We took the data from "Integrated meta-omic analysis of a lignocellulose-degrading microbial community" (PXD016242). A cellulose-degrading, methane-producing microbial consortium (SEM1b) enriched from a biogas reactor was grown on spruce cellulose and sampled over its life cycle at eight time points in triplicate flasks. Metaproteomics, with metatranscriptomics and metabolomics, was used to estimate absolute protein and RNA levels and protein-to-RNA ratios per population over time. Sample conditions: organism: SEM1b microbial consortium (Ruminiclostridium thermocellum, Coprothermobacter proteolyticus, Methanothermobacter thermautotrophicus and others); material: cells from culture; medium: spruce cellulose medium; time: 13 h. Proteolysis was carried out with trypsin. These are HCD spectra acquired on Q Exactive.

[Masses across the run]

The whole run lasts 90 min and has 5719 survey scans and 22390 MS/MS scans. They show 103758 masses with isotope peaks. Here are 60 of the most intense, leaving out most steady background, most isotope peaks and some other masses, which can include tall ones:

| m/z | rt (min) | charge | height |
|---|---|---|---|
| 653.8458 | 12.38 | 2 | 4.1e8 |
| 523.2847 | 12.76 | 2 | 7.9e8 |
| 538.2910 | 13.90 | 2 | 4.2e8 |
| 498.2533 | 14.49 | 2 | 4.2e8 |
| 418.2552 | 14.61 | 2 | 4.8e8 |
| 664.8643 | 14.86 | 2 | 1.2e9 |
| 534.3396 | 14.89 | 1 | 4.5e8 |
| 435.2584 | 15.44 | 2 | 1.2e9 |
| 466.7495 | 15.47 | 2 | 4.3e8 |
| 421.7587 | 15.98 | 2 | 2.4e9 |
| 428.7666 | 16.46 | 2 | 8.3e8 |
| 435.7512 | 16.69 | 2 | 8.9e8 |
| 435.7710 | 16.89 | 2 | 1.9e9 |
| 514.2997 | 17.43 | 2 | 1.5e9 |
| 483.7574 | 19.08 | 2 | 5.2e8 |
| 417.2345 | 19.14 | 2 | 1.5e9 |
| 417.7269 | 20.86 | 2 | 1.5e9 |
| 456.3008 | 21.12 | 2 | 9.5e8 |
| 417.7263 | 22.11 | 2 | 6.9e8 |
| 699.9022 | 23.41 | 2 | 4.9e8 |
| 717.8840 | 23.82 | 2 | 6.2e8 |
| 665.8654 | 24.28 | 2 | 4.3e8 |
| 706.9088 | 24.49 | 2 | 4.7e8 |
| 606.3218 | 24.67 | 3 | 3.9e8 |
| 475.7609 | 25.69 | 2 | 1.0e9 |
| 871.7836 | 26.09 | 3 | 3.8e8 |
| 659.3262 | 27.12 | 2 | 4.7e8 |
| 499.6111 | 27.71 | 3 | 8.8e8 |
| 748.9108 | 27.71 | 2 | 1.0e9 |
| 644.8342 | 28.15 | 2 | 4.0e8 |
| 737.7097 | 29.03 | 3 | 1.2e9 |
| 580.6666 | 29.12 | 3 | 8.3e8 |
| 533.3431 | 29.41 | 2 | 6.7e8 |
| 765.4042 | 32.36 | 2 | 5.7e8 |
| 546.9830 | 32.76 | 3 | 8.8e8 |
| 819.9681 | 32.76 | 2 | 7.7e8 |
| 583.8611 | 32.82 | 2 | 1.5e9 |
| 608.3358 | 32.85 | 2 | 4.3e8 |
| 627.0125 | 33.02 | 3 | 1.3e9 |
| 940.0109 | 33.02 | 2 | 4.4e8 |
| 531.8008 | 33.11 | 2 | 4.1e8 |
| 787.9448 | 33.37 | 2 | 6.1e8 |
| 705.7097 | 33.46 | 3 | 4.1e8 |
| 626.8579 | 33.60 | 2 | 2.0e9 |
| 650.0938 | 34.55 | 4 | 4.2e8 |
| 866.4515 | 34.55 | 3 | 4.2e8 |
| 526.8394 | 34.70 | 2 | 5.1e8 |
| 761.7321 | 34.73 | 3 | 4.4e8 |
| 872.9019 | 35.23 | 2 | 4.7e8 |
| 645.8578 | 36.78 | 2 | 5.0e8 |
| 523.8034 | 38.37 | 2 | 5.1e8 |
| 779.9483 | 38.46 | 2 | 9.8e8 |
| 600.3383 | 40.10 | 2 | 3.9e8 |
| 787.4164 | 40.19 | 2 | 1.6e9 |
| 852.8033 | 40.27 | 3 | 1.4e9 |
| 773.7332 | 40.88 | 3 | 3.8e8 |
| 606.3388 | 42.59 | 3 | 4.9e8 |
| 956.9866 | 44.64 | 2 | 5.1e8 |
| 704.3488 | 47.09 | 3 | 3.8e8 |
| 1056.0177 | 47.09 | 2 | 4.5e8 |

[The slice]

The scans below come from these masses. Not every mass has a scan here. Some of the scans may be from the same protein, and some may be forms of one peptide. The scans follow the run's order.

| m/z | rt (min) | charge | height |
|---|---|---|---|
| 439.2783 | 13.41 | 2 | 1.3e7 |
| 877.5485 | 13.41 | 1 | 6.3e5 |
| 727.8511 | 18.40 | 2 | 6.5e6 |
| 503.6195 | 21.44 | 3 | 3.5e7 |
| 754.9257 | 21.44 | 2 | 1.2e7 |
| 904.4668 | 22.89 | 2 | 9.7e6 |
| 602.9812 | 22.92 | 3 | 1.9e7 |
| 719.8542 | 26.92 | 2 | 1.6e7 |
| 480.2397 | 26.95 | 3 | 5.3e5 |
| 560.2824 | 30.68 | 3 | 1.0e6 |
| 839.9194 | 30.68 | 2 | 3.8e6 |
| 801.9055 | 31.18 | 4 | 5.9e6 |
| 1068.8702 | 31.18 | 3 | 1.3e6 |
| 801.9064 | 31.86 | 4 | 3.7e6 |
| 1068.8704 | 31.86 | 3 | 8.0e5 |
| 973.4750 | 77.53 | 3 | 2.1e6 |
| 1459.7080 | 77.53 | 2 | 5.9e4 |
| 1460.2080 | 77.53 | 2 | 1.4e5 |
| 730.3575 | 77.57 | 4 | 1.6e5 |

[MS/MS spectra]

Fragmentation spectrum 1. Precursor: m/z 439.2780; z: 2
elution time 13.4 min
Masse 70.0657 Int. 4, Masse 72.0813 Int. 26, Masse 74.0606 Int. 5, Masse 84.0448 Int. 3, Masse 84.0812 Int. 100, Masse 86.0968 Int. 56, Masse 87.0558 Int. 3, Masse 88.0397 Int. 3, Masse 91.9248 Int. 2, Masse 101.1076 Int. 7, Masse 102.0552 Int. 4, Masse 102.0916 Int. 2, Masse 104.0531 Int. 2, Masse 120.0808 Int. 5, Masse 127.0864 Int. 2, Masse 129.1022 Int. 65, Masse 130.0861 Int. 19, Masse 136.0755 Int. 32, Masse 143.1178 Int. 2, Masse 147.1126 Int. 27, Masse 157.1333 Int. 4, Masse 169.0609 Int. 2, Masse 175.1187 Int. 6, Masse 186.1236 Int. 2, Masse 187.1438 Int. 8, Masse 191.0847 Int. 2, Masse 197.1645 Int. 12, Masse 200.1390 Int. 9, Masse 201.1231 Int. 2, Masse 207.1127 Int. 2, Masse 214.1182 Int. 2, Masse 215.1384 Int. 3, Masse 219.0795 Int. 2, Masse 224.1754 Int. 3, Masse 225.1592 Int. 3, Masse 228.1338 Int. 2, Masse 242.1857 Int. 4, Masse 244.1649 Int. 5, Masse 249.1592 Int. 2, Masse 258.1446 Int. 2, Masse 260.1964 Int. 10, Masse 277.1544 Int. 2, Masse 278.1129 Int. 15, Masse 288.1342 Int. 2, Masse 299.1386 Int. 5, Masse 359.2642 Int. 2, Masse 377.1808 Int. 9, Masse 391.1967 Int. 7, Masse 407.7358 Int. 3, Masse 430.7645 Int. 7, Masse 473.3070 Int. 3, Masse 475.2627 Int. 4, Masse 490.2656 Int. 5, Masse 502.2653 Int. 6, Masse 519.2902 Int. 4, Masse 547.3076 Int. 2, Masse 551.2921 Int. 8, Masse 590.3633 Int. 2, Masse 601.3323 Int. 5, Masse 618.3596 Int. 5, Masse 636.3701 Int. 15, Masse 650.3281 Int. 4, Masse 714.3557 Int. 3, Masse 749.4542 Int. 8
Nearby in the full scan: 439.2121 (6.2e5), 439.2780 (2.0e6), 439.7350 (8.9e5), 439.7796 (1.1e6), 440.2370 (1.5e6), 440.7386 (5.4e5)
Sequence: KIYNVLK, probability 0.99
Marked peaks: y1 147.1126 | y2 260.1964 | y3 359.2642 | y4 473.3070 | y5 636.3701 | y6 749.4542 | b2 242.1857 | b4 519.2902 | b5 618.3596 | y1-18 129.1022 | y1-17 130.0861 | b2-18 224.1754 | b2-17 225.1592 | b4-17 502.2653 | b5-17 601.3323 | a1 101.1076 | a5 590.3633 | prec-17^2 430.7645 | int(NV-28) 186.1236 | int(NV) 214.1182 | int(IY-28) 249.1592 | int(IY) 277.1544 | int(YN) 278.1129 | int(YNV) 377.1808 | int(IYN) 391.1967 | int(IYNV) 490.2656 | imm. V 72.0813 | imm. K-17 84.0812 | imm. L/I 86.0968 | imm. N 87.0558 | imm. Y 136.0755

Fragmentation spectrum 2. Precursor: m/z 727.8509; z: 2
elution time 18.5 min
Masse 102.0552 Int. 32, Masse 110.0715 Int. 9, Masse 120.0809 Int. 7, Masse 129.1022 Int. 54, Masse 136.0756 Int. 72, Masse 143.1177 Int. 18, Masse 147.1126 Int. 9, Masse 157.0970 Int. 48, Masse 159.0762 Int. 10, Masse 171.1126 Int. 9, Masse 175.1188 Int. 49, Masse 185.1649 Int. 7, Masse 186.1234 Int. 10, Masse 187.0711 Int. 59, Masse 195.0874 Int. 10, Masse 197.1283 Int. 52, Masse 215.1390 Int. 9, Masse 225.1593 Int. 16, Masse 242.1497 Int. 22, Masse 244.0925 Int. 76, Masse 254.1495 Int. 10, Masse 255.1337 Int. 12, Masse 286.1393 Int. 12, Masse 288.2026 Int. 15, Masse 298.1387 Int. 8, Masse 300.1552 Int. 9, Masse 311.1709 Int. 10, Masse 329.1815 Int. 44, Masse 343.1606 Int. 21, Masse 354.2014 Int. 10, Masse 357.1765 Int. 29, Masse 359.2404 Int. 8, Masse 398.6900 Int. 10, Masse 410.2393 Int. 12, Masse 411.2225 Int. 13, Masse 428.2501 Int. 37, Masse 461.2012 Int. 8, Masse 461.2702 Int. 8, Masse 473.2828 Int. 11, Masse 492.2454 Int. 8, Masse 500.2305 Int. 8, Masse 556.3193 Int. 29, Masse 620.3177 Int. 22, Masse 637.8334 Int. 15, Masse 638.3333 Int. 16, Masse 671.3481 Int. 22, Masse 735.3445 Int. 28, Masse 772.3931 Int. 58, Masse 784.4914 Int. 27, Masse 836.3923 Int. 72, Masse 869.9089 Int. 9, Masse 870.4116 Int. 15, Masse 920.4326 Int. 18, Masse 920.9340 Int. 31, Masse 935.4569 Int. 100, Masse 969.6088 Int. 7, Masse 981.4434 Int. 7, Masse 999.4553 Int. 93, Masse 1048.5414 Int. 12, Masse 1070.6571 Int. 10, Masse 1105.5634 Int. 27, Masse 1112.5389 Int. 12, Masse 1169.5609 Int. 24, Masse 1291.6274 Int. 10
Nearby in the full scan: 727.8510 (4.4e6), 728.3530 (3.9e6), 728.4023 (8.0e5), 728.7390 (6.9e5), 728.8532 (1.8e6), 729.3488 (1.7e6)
Sequence: VGEGLYTDM[+15.9949]NAIR, probability 0.99
Marked peaks: y1 175.1188 | y2 288.2026 | y3 359.2404 | y4 473.2828 | y5 620.3177 | y6 735.3445 | y7 836.3923 | y8 999.4553 | y8^2 500.2305 | y9 1112.5389 | y10 1169.5609 | b2 157.0970 | b3 286.1393 | b4 343.1606 | y5-64 556.3193 | y6-64 671.3481 | y7-64 772.3931 | y8-64 935.4569 | y8-18 981.4434 | y9-64 1048.5414 | y10-64 1105.5634 | y12-64 1291.6274 | a2 129.1022 | int(GEG) 244.0925 | int(EGL) 300.1552 | int(GEGL) 357.1765 | imm. E 102.0552 | imm. Y 136.0756

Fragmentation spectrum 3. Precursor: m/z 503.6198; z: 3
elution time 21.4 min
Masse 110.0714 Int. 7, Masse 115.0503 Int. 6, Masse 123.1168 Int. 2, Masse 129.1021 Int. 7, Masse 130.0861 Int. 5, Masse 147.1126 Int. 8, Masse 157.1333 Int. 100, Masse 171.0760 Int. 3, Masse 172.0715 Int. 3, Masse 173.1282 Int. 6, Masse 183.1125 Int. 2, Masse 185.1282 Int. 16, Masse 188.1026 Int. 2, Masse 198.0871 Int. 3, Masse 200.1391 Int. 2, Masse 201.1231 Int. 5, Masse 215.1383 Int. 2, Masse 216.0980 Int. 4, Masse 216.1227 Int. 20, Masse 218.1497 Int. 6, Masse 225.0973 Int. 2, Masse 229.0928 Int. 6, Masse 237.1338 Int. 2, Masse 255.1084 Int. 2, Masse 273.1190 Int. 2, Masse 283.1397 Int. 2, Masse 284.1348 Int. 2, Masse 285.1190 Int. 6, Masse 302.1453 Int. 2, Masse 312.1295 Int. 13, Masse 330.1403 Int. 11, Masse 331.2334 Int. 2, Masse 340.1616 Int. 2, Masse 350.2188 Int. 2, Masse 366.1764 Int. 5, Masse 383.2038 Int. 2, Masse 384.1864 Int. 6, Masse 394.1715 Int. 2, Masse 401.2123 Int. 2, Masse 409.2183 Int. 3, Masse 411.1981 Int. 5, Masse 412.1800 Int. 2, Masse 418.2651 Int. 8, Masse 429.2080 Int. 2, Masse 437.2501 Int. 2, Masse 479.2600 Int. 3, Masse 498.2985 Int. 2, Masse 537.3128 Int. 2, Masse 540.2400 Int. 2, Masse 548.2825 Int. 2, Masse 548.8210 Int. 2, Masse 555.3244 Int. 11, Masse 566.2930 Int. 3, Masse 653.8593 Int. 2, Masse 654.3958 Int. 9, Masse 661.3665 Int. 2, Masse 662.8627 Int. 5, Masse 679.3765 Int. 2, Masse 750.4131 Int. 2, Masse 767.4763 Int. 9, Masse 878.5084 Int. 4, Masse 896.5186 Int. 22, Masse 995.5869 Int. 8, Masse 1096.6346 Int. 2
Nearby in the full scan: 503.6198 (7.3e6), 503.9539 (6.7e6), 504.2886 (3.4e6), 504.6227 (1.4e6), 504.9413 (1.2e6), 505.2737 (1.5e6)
Sequence: AIGGNTVEIVHSLAK, probability 0.99
Marked peaks: y1 147.1126 | y2 218.1497 | y3 331.2334 | y4 418.2651 | y5 555.3244 | y6 654.3958 | y7 767.4763 | y8 896.5186 | y9 995.5869 | y9^2 498.2985 | y10 1096.6346 | y10^2 548.8210 | y13^2 662.8627 | b2 185.1282 | y1-18 129.1021 | y1-17 130.0861 | y2-18 200.1391 | y2-17 201.1231 | y5-18 537.3128 | y8-18 878.5084 | y13-18^2 653.8593 | a2 157.1333 | int(GG) 115.0503 | int(GN) 172.0715 | int(NT-28) 188.1026 | int(NT-18) 198.0871 | int(NT) 216.0980 | int(HS) 225.0973 | int(GGN) 229.0928 | int(VH) 237.1338 | int(GNT-18) 255.1084 | int(GNT) 273.1190 | int(GGNT) 330.1403 | int(IVH) 350.2188 | int(HSLA) 409.2183 | int(IVHS) 437.2501 | int(EIVH) 479.2600 | imm. H 110.0714

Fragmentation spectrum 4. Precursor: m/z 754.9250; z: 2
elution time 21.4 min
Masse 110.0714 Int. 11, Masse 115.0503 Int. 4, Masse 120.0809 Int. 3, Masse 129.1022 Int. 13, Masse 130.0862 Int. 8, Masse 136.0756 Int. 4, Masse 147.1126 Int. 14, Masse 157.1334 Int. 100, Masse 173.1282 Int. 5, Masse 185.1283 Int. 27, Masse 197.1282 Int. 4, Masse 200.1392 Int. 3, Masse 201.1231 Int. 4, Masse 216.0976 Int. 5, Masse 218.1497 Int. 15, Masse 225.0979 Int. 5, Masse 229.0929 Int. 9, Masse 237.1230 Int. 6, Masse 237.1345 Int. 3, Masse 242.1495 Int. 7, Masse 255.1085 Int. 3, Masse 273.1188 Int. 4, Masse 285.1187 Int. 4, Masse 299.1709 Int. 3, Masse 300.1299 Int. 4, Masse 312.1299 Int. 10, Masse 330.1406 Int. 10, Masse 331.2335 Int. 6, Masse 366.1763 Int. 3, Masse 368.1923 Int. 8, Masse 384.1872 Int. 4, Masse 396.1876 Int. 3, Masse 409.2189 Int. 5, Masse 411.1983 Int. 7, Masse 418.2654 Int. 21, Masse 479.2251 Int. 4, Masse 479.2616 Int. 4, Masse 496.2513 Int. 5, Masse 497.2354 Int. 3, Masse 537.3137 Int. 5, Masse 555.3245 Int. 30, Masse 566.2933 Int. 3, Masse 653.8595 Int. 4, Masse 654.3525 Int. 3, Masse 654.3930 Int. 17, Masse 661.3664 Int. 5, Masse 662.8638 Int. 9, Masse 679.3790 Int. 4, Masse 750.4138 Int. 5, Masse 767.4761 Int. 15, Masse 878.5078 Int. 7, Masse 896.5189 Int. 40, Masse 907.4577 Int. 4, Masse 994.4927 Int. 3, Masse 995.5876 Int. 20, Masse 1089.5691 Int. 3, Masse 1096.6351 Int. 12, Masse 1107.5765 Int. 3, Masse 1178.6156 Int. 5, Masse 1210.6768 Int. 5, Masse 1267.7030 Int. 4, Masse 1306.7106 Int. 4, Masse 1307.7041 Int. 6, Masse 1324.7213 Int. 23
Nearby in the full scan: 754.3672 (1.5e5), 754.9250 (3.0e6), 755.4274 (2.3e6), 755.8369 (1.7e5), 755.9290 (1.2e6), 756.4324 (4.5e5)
Same neutral mass as scan 3, at another charge and at about the same time. Recurring here: scan 3's y4, y5, y6, y7, y8, y9, y10 and y13^2.
Sequence: AIGGNTVEIVHSLAK, probability 0.99
Marked peaks: y1 147.1126 | y2 218.1497 | y3 331.2335 | y4 418.2654 | y5 555.3245 | y6 654.3930 | y7 767.4761 | y8 896.5189 | y9 995.5876 | y10 1096.6351 | y11 1210.6768 | y12 1267.7030 | y13 1324.7213 | y13^2 662.8638 | b2 185.1283 | b3 242.1495 | b4 299.1709 | b12 1178.6156 | y1-18 129.1022 | y1-17 130.0862 | y2-18 200.1392 | y2-17 201.1231 | y5-18 537.3137 | y8-18 878.5078 | y13-18 1306.7106 | y13-17 1307.7041 | y13-18^2 653.8595 | y13-17^2 654.3525 | b5-17 396.1876 | b6-18 496.2513 | b6-17 497.2354 | a2 157.1334 | int(GG) 115.0503 | int(NT) 216.0976 | int(HS) 225.0979 | int(GGN) 229.0929 | int(VH) 237.1345 | int(GNT-18) 255.1085 | int(GNT) 273.1188 | int(GGNT) 330.1406 | int(HSLA) 409.2189 | int(EIVH) 479.2616 | imm. H 110.0714

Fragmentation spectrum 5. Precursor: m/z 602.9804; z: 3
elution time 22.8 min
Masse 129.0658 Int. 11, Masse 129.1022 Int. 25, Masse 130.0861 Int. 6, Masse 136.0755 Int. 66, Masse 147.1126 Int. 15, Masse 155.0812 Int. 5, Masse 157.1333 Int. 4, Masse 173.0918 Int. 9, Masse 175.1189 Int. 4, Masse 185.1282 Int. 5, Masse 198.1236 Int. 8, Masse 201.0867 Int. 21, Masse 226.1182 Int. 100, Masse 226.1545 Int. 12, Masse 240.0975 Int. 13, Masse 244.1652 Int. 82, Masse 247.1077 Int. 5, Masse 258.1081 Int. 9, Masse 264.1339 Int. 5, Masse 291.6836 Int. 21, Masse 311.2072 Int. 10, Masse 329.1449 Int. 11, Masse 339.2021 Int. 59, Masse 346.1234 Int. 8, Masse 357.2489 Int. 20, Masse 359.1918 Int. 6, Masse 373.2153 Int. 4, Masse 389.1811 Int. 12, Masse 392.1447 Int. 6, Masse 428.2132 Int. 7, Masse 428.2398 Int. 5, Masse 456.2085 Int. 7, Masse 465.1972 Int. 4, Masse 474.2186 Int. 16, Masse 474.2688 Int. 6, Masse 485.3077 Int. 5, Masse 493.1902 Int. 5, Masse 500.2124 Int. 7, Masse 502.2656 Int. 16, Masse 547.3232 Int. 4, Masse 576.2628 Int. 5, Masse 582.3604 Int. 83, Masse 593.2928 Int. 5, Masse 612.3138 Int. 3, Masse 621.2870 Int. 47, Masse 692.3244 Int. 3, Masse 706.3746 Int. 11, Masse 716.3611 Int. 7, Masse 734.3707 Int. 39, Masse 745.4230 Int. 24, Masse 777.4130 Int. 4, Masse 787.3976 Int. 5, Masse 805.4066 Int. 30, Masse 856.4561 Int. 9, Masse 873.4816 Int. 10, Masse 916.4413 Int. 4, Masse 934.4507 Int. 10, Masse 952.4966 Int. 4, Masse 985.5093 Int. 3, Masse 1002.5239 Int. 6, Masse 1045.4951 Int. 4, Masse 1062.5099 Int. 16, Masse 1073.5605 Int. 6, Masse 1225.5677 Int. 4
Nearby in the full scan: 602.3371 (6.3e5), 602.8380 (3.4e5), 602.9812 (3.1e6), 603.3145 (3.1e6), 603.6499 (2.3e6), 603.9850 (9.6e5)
Sequence: KTEDFIAEQYPQIPK, probability 0.99
Marked peaks: y1 147.1126 | y2 244.1652 | y3 357.2489 | y4 485.3077 | y5 582.3604 | y5^2 291.6836 | y6 745.4230 | y6^2 373.2153 | y7 873.4816 | y8 1002.5239 | y9 1073.5605 | b3 359.1918 | b4 474.2186 | b5 621.2870 | b6 734.3707 | b7 805.4066 | b8 934.4507 | b9 1062.5099 | b10 1225.5677 | y1-18 129.1022 | y1-17 130.0861 | y2-18 226.1545 | y7-17 856.4561 | b4-18 456.2085 | b6-18 716.3611 | b7-18 787.3976 | b8-18 916.4413 | a5 593.2928 | a6 706.3746 | a7 777.4130 | int(IA-28) 157.1333 | int(AE-28) 173.0918 | int(IA) 185.1282 | int(PQ-28) 198.1236 | int(AE) 201.0867 | int(PQ) 226.1182 | int(EQ-18) 240.0975 | int(EQ) 258.1081 | int(AEQ) 329.1449 | int(PQI) 339.2021 | int(TED) 346.1234 | int(QYP) 389.1811 | int(EDF) 392.1447 | int(TEDF) 493.1902 | int(YPQI) 502.2656 | imm. Y 136.0755

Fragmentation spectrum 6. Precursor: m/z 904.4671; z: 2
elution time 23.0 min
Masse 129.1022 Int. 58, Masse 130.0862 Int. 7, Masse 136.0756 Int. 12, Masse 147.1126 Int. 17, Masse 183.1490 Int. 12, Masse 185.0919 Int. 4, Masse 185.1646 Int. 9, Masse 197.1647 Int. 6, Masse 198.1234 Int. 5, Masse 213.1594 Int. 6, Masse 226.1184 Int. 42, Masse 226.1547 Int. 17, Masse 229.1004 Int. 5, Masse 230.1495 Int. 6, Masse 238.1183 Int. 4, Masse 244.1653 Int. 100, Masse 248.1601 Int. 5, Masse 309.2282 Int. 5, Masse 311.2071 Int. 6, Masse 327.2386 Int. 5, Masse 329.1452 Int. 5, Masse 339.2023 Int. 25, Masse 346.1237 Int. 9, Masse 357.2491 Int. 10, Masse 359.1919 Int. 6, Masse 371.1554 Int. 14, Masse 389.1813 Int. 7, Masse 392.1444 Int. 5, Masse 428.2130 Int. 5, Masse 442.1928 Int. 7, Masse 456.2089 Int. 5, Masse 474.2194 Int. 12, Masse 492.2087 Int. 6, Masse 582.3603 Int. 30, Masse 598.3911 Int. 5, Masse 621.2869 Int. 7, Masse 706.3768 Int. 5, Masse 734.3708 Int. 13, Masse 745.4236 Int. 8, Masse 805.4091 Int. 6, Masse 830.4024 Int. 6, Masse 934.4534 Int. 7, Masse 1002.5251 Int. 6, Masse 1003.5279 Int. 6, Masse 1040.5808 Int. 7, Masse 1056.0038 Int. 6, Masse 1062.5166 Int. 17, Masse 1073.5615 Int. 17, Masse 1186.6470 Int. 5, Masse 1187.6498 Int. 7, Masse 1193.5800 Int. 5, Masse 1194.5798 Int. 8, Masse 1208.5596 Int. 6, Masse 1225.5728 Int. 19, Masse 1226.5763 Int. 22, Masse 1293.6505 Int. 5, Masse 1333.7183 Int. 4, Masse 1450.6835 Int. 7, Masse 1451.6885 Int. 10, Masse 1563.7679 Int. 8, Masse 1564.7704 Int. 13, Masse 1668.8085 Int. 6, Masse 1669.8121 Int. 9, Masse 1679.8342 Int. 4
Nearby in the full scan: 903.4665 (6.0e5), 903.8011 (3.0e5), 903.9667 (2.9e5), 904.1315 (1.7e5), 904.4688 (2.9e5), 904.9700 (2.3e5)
Sequence: KTEDFIAEQYPQIPK picked at isotope +1, probability 0.99
Marked peaks: y1 147.1126 | y2 244.1653 | y3 357.2491 | y5 582.3603 | y6 745.4236 | y8 1002.5251 | y9 1073.5615 | y10 1186.6470 | y11 1333.7183 | b2 230.1495 | b3 359.1919 | b4 474.2194 | b5 621.2869 | b6 734.3708 | b7 805.4091 | b8 934.4534 | b9 1062.5166 | b10 1225.5728 | b12 1450.6835 | b13 1563.7679 | y1-18 129.1022 | y1-17 130.0862 | y2-18 226.1547 | b4-18 456.2089 | a6 706.3768 | int(PQ-28) 198.1234 | int(PQ) 226.1184 | int(AEQ) 329.1452 | int(PQI) 339.2023 | int(TED) 346.1237 | int(QYP) 389.1813 | int(EDF) 392.1444 | int(AEQY) 492.2087 | imm. Y 136.0756 | y8 iso1 1003.5279 | y10 iso1 1187.6498 | b10 iso1 1226.5763 | b12 iso1 1451.6885 | b13 iso1 1564.7704

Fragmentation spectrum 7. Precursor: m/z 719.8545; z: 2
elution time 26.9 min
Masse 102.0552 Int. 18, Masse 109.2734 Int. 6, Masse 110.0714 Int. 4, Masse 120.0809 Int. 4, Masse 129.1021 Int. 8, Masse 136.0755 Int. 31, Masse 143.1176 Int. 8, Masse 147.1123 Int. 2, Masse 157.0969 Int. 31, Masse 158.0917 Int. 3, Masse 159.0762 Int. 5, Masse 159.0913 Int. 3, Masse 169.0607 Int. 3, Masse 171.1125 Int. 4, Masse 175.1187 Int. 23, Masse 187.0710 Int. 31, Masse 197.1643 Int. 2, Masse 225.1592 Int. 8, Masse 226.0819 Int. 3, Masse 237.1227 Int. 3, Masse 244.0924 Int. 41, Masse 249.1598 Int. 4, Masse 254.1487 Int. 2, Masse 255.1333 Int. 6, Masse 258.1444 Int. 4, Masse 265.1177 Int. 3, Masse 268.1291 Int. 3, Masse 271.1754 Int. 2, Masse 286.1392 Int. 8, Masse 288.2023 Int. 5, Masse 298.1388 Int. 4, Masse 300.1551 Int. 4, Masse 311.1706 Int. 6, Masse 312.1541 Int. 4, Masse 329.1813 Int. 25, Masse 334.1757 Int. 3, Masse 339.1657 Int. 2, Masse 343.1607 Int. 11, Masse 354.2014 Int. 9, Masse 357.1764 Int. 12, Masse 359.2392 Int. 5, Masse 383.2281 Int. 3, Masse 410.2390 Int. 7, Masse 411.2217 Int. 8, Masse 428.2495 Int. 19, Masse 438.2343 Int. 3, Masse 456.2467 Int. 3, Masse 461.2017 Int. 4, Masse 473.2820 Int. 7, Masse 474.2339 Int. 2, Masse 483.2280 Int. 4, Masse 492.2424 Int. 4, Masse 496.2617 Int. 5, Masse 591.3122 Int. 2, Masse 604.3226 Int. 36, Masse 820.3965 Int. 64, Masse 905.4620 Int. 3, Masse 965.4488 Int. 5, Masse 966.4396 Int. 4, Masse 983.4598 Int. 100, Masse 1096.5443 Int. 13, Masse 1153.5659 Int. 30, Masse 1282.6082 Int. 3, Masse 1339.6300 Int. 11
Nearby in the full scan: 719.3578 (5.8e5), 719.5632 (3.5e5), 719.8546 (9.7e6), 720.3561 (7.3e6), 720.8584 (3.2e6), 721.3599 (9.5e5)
Against scan 2, the neutral mass is about 15.99 Da lighter. Recurring here: scan 2's b2, b3, b4, y1, y2, y3 and y4. Shifted by that mass: that scan's y5 to 604.3226, y7 to 820.3965, y8 to 983.4598, y9 to 1096.5443, y10 to 1153.5659.
Sequence: VGEGLYTDMNAIR, probability 0.99
Marked peaks: y1 175.1187 | y2 288.2023 | y3 359.2392 | y4 473.2820 | y5 604.3226 | y7 820.3965 | y8 983.4598 | y9 1096.5443 | y10 1153.5659 | y11 1282.6082 | y12 1339.6300 | b2 157.0969 | b3 286.1392 | b4 343.1607 | b5 456.2467 | y1-17 158.0917 | y2-17 271.1754 | y8-18 965.4488 | y8-18^2 483.2280 | b3-18 268.1291 | b5-18 438.2343 | a2 129.1021 | a3 258.1444 | a5 428.2495 | int(GL-28) 143.1176 | int(GE-28) 159.0762 | int(GE-18) 169.0607 | int(GL) 171.1125 | int(GE) 187.0710 | int(GEG-18) 226.0819 | int(YT-28) 237.1227 | int(GEG) 244.0924 | int(YT) 265.1177 | int(EGL) 300.1551 | int(GLY) 334.1757 | int(GEGL) 357.1764 | imm. E 102.0552 | imm. Y 136.0755

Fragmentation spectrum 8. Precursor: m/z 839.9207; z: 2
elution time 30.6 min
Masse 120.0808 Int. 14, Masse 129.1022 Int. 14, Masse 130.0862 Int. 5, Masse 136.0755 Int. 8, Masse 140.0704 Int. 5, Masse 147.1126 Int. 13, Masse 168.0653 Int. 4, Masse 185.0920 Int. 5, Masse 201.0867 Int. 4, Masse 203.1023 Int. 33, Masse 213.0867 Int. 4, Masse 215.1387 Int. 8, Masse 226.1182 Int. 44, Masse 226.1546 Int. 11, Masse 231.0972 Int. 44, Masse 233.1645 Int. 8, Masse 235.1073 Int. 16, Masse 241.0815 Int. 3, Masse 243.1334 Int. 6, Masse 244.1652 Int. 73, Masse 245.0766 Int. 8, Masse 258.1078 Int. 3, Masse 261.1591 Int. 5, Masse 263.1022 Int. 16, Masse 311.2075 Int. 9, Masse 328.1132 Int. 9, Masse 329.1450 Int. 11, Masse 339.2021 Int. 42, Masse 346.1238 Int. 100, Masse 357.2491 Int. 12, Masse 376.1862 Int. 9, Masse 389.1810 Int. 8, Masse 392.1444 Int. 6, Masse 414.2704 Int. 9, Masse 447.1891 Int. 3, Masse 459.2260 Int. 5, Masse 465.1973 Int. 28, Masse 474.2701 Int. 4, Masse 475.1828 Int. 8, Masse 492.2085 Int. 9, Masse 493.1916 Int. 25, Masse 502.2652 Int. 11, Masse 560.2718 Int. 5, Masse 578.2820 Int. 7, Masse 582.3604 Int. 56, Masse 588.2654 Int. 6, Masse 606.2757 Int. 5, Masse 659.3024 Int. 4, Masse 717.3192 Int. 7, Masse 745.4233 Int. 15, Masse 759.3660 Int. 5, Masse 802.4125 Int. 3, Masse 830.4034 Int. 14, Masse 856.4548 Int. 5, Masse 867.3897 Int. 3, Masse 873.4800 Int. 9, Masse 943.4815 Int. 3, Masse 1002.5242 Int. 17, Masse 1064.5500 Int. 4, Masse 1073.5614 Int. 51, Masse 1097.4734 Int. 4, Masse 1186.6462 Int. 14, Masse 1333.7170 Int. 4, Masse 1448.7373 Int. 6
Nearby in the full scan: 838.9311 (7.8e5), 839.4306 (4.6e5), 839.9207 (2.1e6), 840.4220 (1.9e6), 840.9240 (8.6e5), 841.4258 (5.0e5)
Against scan 5, this peptide measures about 128.09 Da lighter. The peaks in common include that scan's y1, y2, y3, y5, y6, y7, y8 and y9. Shifted by that mass: that scan's b3 to 231.0972 (b2 here), b4 to 346.1238 (b3 here), b5 to 493.1916 (b4 here), b6 to 606.2757 (b5 here), b10 to 1097.4734 (b9 here).
Sequence: TEDFIAEQYPQIPK, probability 0.99
Marked peaks: y1 147.1126 | y2 244.1652 | y3 357.2491 | y5 582.3604 | y6 745.4233 | y7 873.4800 | y8 1002.5242 | y9 1073.5614 | y10 1186.6462 | y11 1333.7170 | y12 1448.7373 | b2 231.0972 | b3 346.1238 | b4 493.1916 | b5 606.2757 | b9 1097.4734 | y1-18 129.1022 | y1-17 130.0862 | y2-18 226.1546 | y7-17 856.4548 | b2-18 213.0867 | b3-18 328.1132 | b4-18 475.1828 | b5-18 588.2654 | b6-18 659.3024 | a2 203.1023 | a4 465.1973 | a5 578.2820 | int(AE) 201.0867 | int(PQ) 226.1182 | int(FI-28) 233.1645 | int(DF-28) 235.1073 | int(ED) 245.0766 | int(EQ) 258.1078 | int(FI) 261.1591 | int(DF) 263.1022 | int(AEQ) 329.1450 | int(PQI) 339.2021 | int(DFI) 376.1862 | int(QYP) 389.1810 | int(EDF) 392.1444 | int(AEQY) 492.2085 | int(YPQI) 502.2652 | imm. F 120.0808 | imm. Y 136.0755

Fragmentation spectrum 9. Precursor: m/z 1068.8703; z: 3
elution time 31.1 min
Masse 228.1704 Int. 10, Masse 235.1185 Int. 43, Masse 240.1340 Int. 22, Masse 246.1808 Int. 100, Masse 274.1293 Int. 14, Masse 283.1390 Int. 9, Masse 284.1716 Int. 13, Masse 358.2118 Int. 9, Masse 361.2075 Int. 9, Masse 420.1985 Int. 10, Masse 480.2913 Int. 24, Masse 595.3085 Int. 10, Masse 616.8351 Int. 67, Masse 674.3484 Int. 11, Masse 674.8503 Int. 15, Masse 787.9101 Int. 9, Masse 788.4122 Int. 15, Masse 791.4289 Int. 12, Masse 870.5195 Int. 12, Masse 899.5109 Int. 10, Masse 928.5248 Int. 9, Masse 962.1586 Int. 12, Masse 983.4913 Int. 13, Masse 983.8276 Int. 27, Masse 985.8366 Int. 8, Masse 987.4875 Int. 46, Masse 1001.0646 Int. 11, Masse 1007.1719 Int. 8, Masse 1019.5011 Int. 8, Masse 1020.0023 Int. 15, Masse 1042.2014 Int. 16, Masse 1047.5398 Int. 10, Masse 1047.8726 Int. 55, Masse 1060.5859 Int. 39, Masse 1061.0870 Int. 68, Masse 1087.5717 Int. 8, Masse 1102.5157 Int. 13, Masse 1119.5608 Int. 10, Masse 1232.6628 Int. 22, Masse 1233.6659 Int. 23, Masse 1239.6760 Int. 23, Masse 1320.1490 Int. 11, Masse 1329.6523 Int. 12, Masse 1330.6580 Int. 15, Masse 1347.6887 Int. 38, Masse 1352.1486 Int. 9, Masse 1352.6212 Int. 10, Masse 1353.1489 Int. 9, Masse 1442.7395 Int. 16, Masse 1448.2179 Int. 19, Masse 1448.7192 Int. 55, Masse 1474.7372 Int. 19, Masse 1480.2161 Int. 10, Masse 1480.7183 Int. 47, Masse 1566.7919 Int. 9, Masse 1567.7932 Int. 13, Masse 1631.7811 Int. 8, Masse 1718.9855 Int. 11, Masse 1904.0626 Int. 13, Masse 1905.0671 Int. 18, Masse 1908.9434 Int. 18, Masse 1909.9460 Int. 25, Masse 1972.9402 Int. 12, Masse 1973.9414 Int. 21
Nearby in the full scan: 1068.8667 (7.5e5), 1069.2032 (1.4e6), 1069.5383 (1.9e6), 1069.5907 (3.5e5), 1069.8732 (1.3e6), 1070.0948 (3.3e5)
Sequence: VSAPLFVRPETGM[+15.9949]NDNLN[+0.9840]GVERPVSFDVK, probability 0.85
Marked peaks: y2 246.1808 | y3 361.2075 | y5 595.3085 | y7 791.4289 | y11 1232.6628 | y11^2 616.8351 | y12 1347.6887 | y12^2 674.3484 | y14^2 787.9101 | b8 870.5195 | b18 1972.9402 | b27^2 1480.2161 | y2-18 228.1704 | y12-17 1330.6580 | b3-18 240.1340 | b15-64 1566.7919 | b18-64 1908.9434 | prec-64^3 1047.5398 | int(PLF) 358.2118 | y12^2 iso1 674.8503 | y14^2 iso1 788.4122 | y11 iso1 1233.6659 | b15-64 iso1 1567.7932 | b18-64 iso1 1909.9460 | b18 iso1 1973.9414

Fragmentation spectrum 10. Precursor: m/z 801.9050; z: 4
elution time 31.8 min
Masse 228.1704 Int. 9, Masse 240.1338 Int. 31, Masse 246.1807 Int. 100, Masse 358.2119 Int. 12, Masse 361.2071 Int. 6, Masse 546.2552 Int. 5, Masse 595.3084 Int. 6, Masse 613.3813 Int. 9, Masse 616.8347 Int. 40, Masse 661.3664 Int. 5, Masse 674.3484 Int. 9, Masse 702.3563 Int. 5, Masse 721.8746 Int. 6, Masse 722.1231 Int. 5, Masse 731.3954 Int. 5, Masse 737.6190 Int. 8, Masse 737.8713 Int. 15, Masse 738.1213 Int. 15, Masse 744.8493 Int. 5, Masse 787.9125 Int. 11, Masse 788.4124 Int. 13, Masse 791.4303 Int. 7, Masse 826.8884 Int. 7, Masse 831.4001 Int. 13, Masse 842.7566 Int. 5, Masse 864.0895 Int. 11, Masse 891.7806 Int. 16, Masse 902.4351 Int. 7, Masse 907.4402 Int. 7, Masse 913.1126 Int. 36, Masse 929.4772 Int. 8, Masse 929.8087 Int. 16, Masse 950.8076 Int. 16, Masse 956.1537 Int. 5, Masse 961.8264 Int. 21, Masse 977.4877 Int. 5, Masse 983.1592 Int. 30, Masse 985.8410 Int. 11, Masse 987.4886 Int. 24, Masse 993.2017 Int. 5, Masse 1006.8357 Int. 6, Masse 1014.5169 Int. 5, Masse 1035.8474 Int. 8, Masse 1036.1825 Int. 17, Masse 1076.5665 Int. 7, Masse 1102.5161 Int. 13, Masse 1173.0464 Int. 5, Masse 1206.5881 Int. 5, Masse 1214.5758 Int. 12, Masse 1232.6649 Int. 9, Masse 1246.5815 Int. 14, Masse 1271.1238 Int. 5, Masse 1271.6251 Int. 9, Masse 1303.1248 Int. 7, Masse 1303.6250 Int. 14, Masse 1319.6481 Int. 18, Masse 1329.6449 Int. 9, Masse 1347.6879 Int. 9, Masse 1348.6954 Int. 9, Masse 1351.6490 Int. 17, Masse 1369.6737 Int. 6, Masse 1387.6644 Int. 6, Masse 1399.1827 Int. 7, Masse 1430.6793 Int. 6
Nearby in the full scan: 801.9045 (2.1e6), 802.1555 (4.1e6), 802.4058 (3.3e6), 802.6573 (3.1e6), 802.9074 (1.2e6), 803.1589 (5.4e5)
Same neutral mass as scan 9, at another charge. Shared peaks include scan 9's y3, y5, y7, y11, y11^2, y12, y12^2 and y14^2.
Sequence: VSAPLFVRPETGM[+15.9949]NDNLN[+0.9840]GVERPVSFDVK, probability 0.95
Marked peaks: y2 246.1807 | y3 361.2071 | y5 595.3084 | y7 791.4303 | y9 1076.5665 | y11 1232.6649 | y11^2 616.8347 | y12 1347.6879 | y12^2 674.3484 | y14^2 787.9125 | y23^3 864.0895 | y24^3 913.1126 | y25^3 950.8076 | y26^3 983.1592 | y26^4 737.6190 | y27^3 1006.8357 | y28^3 1035.8474 | y2-18 228.1704 | b3-18 240.1338 | int(PLF) 358.2119 | int(PVSFD) 546.2552 | int(PLFVR) 613.3813 | y26^4 iso1 737.8713 | y26^4 iso2 738.1213 | y14^2 iso1 788.4124 | y28^3 iso1 1036.1825 | y12 iso1 1348.6954

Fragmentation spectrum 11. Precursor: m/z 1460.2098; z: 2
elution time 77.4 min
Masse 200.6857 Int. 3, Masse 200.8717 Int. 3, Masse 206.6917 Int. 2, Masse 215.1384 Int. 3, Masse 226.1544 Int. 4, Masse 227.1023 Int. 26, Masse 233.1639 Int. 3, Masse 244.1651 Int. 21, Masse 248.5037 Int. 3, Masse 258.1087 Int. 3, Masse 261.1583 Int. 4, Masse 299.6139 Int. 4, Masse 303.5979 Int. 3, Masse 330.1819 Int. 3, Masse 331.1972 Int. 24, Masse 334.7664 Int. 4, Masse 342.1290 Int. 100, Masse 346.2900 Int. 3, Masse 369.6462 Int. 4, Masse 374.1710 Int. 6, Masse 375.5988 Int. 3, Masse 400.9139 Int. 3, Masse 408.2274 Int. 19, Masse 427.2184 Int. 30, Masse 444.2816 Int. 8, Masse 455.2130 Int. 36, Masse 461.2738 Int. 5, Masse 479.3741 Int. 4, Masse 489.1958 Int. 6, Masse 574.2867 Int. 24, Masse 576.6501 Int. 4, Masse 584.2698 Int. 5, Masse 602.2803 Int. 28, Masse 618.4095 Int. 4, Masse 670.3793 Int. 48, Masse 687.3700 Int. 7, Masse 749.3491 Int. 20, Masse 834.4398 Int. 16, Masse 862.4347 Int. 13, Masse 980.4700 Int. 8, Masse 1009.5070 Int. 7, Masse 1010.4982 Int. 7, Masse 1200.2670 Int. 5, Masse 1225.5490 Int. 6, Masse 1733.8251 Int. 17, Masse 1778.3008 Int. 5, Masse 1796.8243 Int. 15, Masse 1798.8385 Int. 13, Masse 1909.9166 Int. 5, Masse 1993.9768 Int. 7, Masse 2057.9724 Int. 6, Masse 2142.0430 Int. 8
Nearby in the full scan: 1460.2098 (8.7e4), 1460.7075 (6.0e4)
Sequence: FLPEDIFFITTQELEDM[+15.9949]YPELSPK picked at isotope +1, probability 0.90
Marked peaks: y2 244.1651 | y3 331.1972 | y4 444.2816 | y6 670.3793 | y8 980.4700 | y15 1796.8243 | y16 1909.9166 | b2 261.1583 | b5 602.2803 | b7 862.4347 | b8 1009.5070 | y2-18 226.1544 | b5-18 584.2698 | a2 233.1639 | a5 574.2867 | a7 834.4398 | int(PED) 342.1290 | int(IFF) 408.2274 | int(PELS) 427.2184 | int(LPED) 455.2130 | int(PEDIFF) 749.3491

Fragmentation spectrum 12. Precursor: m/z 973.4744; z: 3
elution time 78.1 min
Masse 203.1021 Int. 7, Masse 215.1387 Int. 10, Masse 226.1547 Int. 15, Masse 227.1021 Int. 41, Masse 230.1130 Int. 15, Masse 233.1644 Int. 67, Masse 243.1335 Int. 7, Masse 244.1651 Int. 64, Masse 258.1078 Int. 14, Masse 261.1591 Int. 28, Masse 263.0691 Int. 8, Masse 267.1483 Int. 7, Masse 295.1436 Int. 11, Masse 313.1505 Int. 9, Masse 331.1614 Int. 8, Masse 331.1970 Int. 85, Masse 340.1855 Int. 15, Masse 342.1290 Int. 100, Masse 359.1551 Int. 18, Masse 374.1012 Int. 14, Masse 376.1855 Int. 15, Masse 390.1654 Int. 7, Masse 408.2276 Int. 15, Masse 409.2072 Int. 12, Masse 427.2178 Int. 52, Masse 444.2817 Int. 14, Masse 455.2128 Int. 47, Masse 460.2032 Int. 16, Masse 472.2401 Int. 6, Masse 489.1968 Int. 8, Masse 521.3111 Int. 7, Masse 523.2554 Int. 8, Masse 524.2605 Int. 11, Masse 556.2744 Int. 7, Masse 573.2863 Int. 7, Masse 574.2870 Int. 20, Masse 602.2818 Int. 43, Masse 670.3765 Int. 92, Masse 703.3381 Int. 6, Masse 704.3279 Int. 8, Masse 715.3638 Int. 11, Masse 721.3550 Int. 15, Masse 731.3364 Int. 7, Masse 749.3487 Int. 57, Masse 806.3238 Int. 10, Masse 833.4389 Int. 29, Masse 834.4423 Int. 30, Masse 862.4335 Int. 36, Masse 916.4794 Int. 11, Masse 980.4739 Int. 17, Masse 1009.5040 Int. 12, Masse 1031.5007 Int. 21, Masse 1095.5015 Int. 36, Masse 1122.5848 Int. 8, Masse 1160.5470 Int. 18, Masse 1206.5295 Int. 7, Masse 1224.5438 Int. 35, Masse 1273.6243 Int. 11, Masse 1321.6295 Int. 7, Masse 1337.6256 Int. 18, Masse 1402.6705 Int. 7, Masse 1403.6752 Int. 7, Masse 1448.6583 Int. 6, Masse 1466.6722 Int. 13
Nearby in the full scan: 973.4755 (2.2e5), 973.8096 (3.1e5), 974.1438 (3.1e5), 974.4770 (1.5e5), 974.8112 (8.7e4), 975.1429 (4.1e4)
Sequence: FLPEDIFFITTQELEDM[+15.9949]YPELSPK, probability 0.99
Marked peaks: y2 244.1651 | y3 331.1970 | y4 444.2817 | y6 670.3765 | y7 833.4389 | y8 980.4739 | y9 1095.5015 | y10 1224.5438 | y11 1337.6256 | y12 1466.6722 | b2 261.1591 | b5 602.2818 | b6 715.3638 | b7 862.4335 | b8 1009.5040 | b9 1122.5848 | y2-18 226.1547 | y8-64 916.4794 | y9-64 1031.5007 | y10-64 1160.5470 | y10-18 1206.5295 | y11-64 1273.6243 | y12-64 1402.6705 | y12-18 1448.6583 | a2 233.1644 | a5 574.2870 | a7 834.4423 | int(TT) 203.1021 | int(IT) 215.1387 | int(PE) 227.1021 | int(TQ) 230.1130 | int(EL) 243.1335 | int(QE) 258.1078 | int(DM[+15.9949]) 263.0691 | int(FF-28) 267.1483 | int(FF) 295.1436 | int(TTQ-18) 313.1505 | int(TTQ) 331.1614 | int(LPE) 340.1855 | int(PED) 342.1290 | int(TQE) 359.1551 | int(DIF) 376.1855 | int(YPE) 390.1654 | int(IFF) 408.2276 | int(PELS) 427.2178 | int(LPED) 455.2128 | int(TTQE) 460.2032 | int(TQEL) 472.2401 | int(IFFI) 521.3111 | int(DIFF) 523.2554 | int(PEDIFF) 749.3487 | y12-64 iso1 1403.6752

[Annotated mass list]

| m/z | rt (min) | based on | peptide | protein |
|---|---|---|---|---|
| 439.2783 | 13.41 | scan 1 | KIYNVLK | asnA |
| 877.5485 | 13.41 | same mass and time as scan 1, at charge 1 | KIYNVLK | asnA |
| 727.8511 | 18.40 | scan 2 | VGEGLYTDM[+15.9949]NAIR | asnA |
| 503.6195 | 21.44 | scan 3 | AIGGNTVEIVHSLAK | asnA |
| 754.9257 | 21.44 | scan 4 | AIGGNTVEIVHSLAK | asnA |
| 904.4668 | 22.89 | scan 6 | KTEDFIAEQYPQIPK picked at isotope +1 | asnA |
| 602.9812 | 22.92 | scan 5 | KTEDFIAEQYPQIPK | asnA |
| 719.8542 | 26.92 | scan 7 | VGEGLYTDMNAIR | asnA |
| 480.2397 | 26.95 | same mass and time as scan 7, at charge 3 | VGEGLYTDMNAIR | asnA |
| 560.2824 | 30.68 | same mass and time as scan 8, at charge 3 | TEDFIAEQYPQIPK | asnA |
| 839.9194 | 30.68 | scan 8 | TEDFIAEQYPQIPK | asnA |
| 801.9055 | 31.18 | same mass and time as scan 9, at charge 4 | VSAPLFVRPETGM[+15.9949]NDNLN[+0.9840]GVERPVSFDVK | asnA |
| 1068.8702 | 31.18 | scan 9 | VSAPLFVRPETGM[+15.9949]NDNLN[+0.9840]GVERPVSFDVK | asnA |
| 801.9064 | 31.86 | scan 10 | VSAPLFVRPETGM[+15.9949]NDNLN[+0.9840]GVERPVSFDVK | asnA |
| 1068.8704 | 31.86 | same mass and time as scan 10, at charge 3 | VSAPLFVRPETGM[+15.9949]NDNLN[+0.9840]GVERPVSFDVK | asnA |
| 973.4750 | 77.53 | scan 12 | FLPEDIFFITTQELEDM[+15.9949]YPELSPK | asnA |
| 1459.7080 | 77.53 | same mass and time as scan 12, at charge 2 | FLPEDIFFITTQELEDM[+15.9949]YPELSPK | asnA |
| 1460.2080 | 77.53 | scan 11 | FLPEDIFFITTQELEDM[+15.9949]YPELSPK picked at isotope +1 | asnA |
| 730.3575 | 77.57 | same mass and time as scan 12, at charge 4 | FLPEDIFFITTQELEDM[+15.9949]YPELSPK | asnA |

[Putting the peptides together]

- Scans 1, 2, 3, 4, 5, 6, 7, 8, 9, 10, 11 and 12: 7 peptides of Aspartate--ammonia ligase (asnA, A3DBI1, Acetivibrio thermocellus). These scans cover residues 47-90, 103-115 and 153-198 of its 340 residues.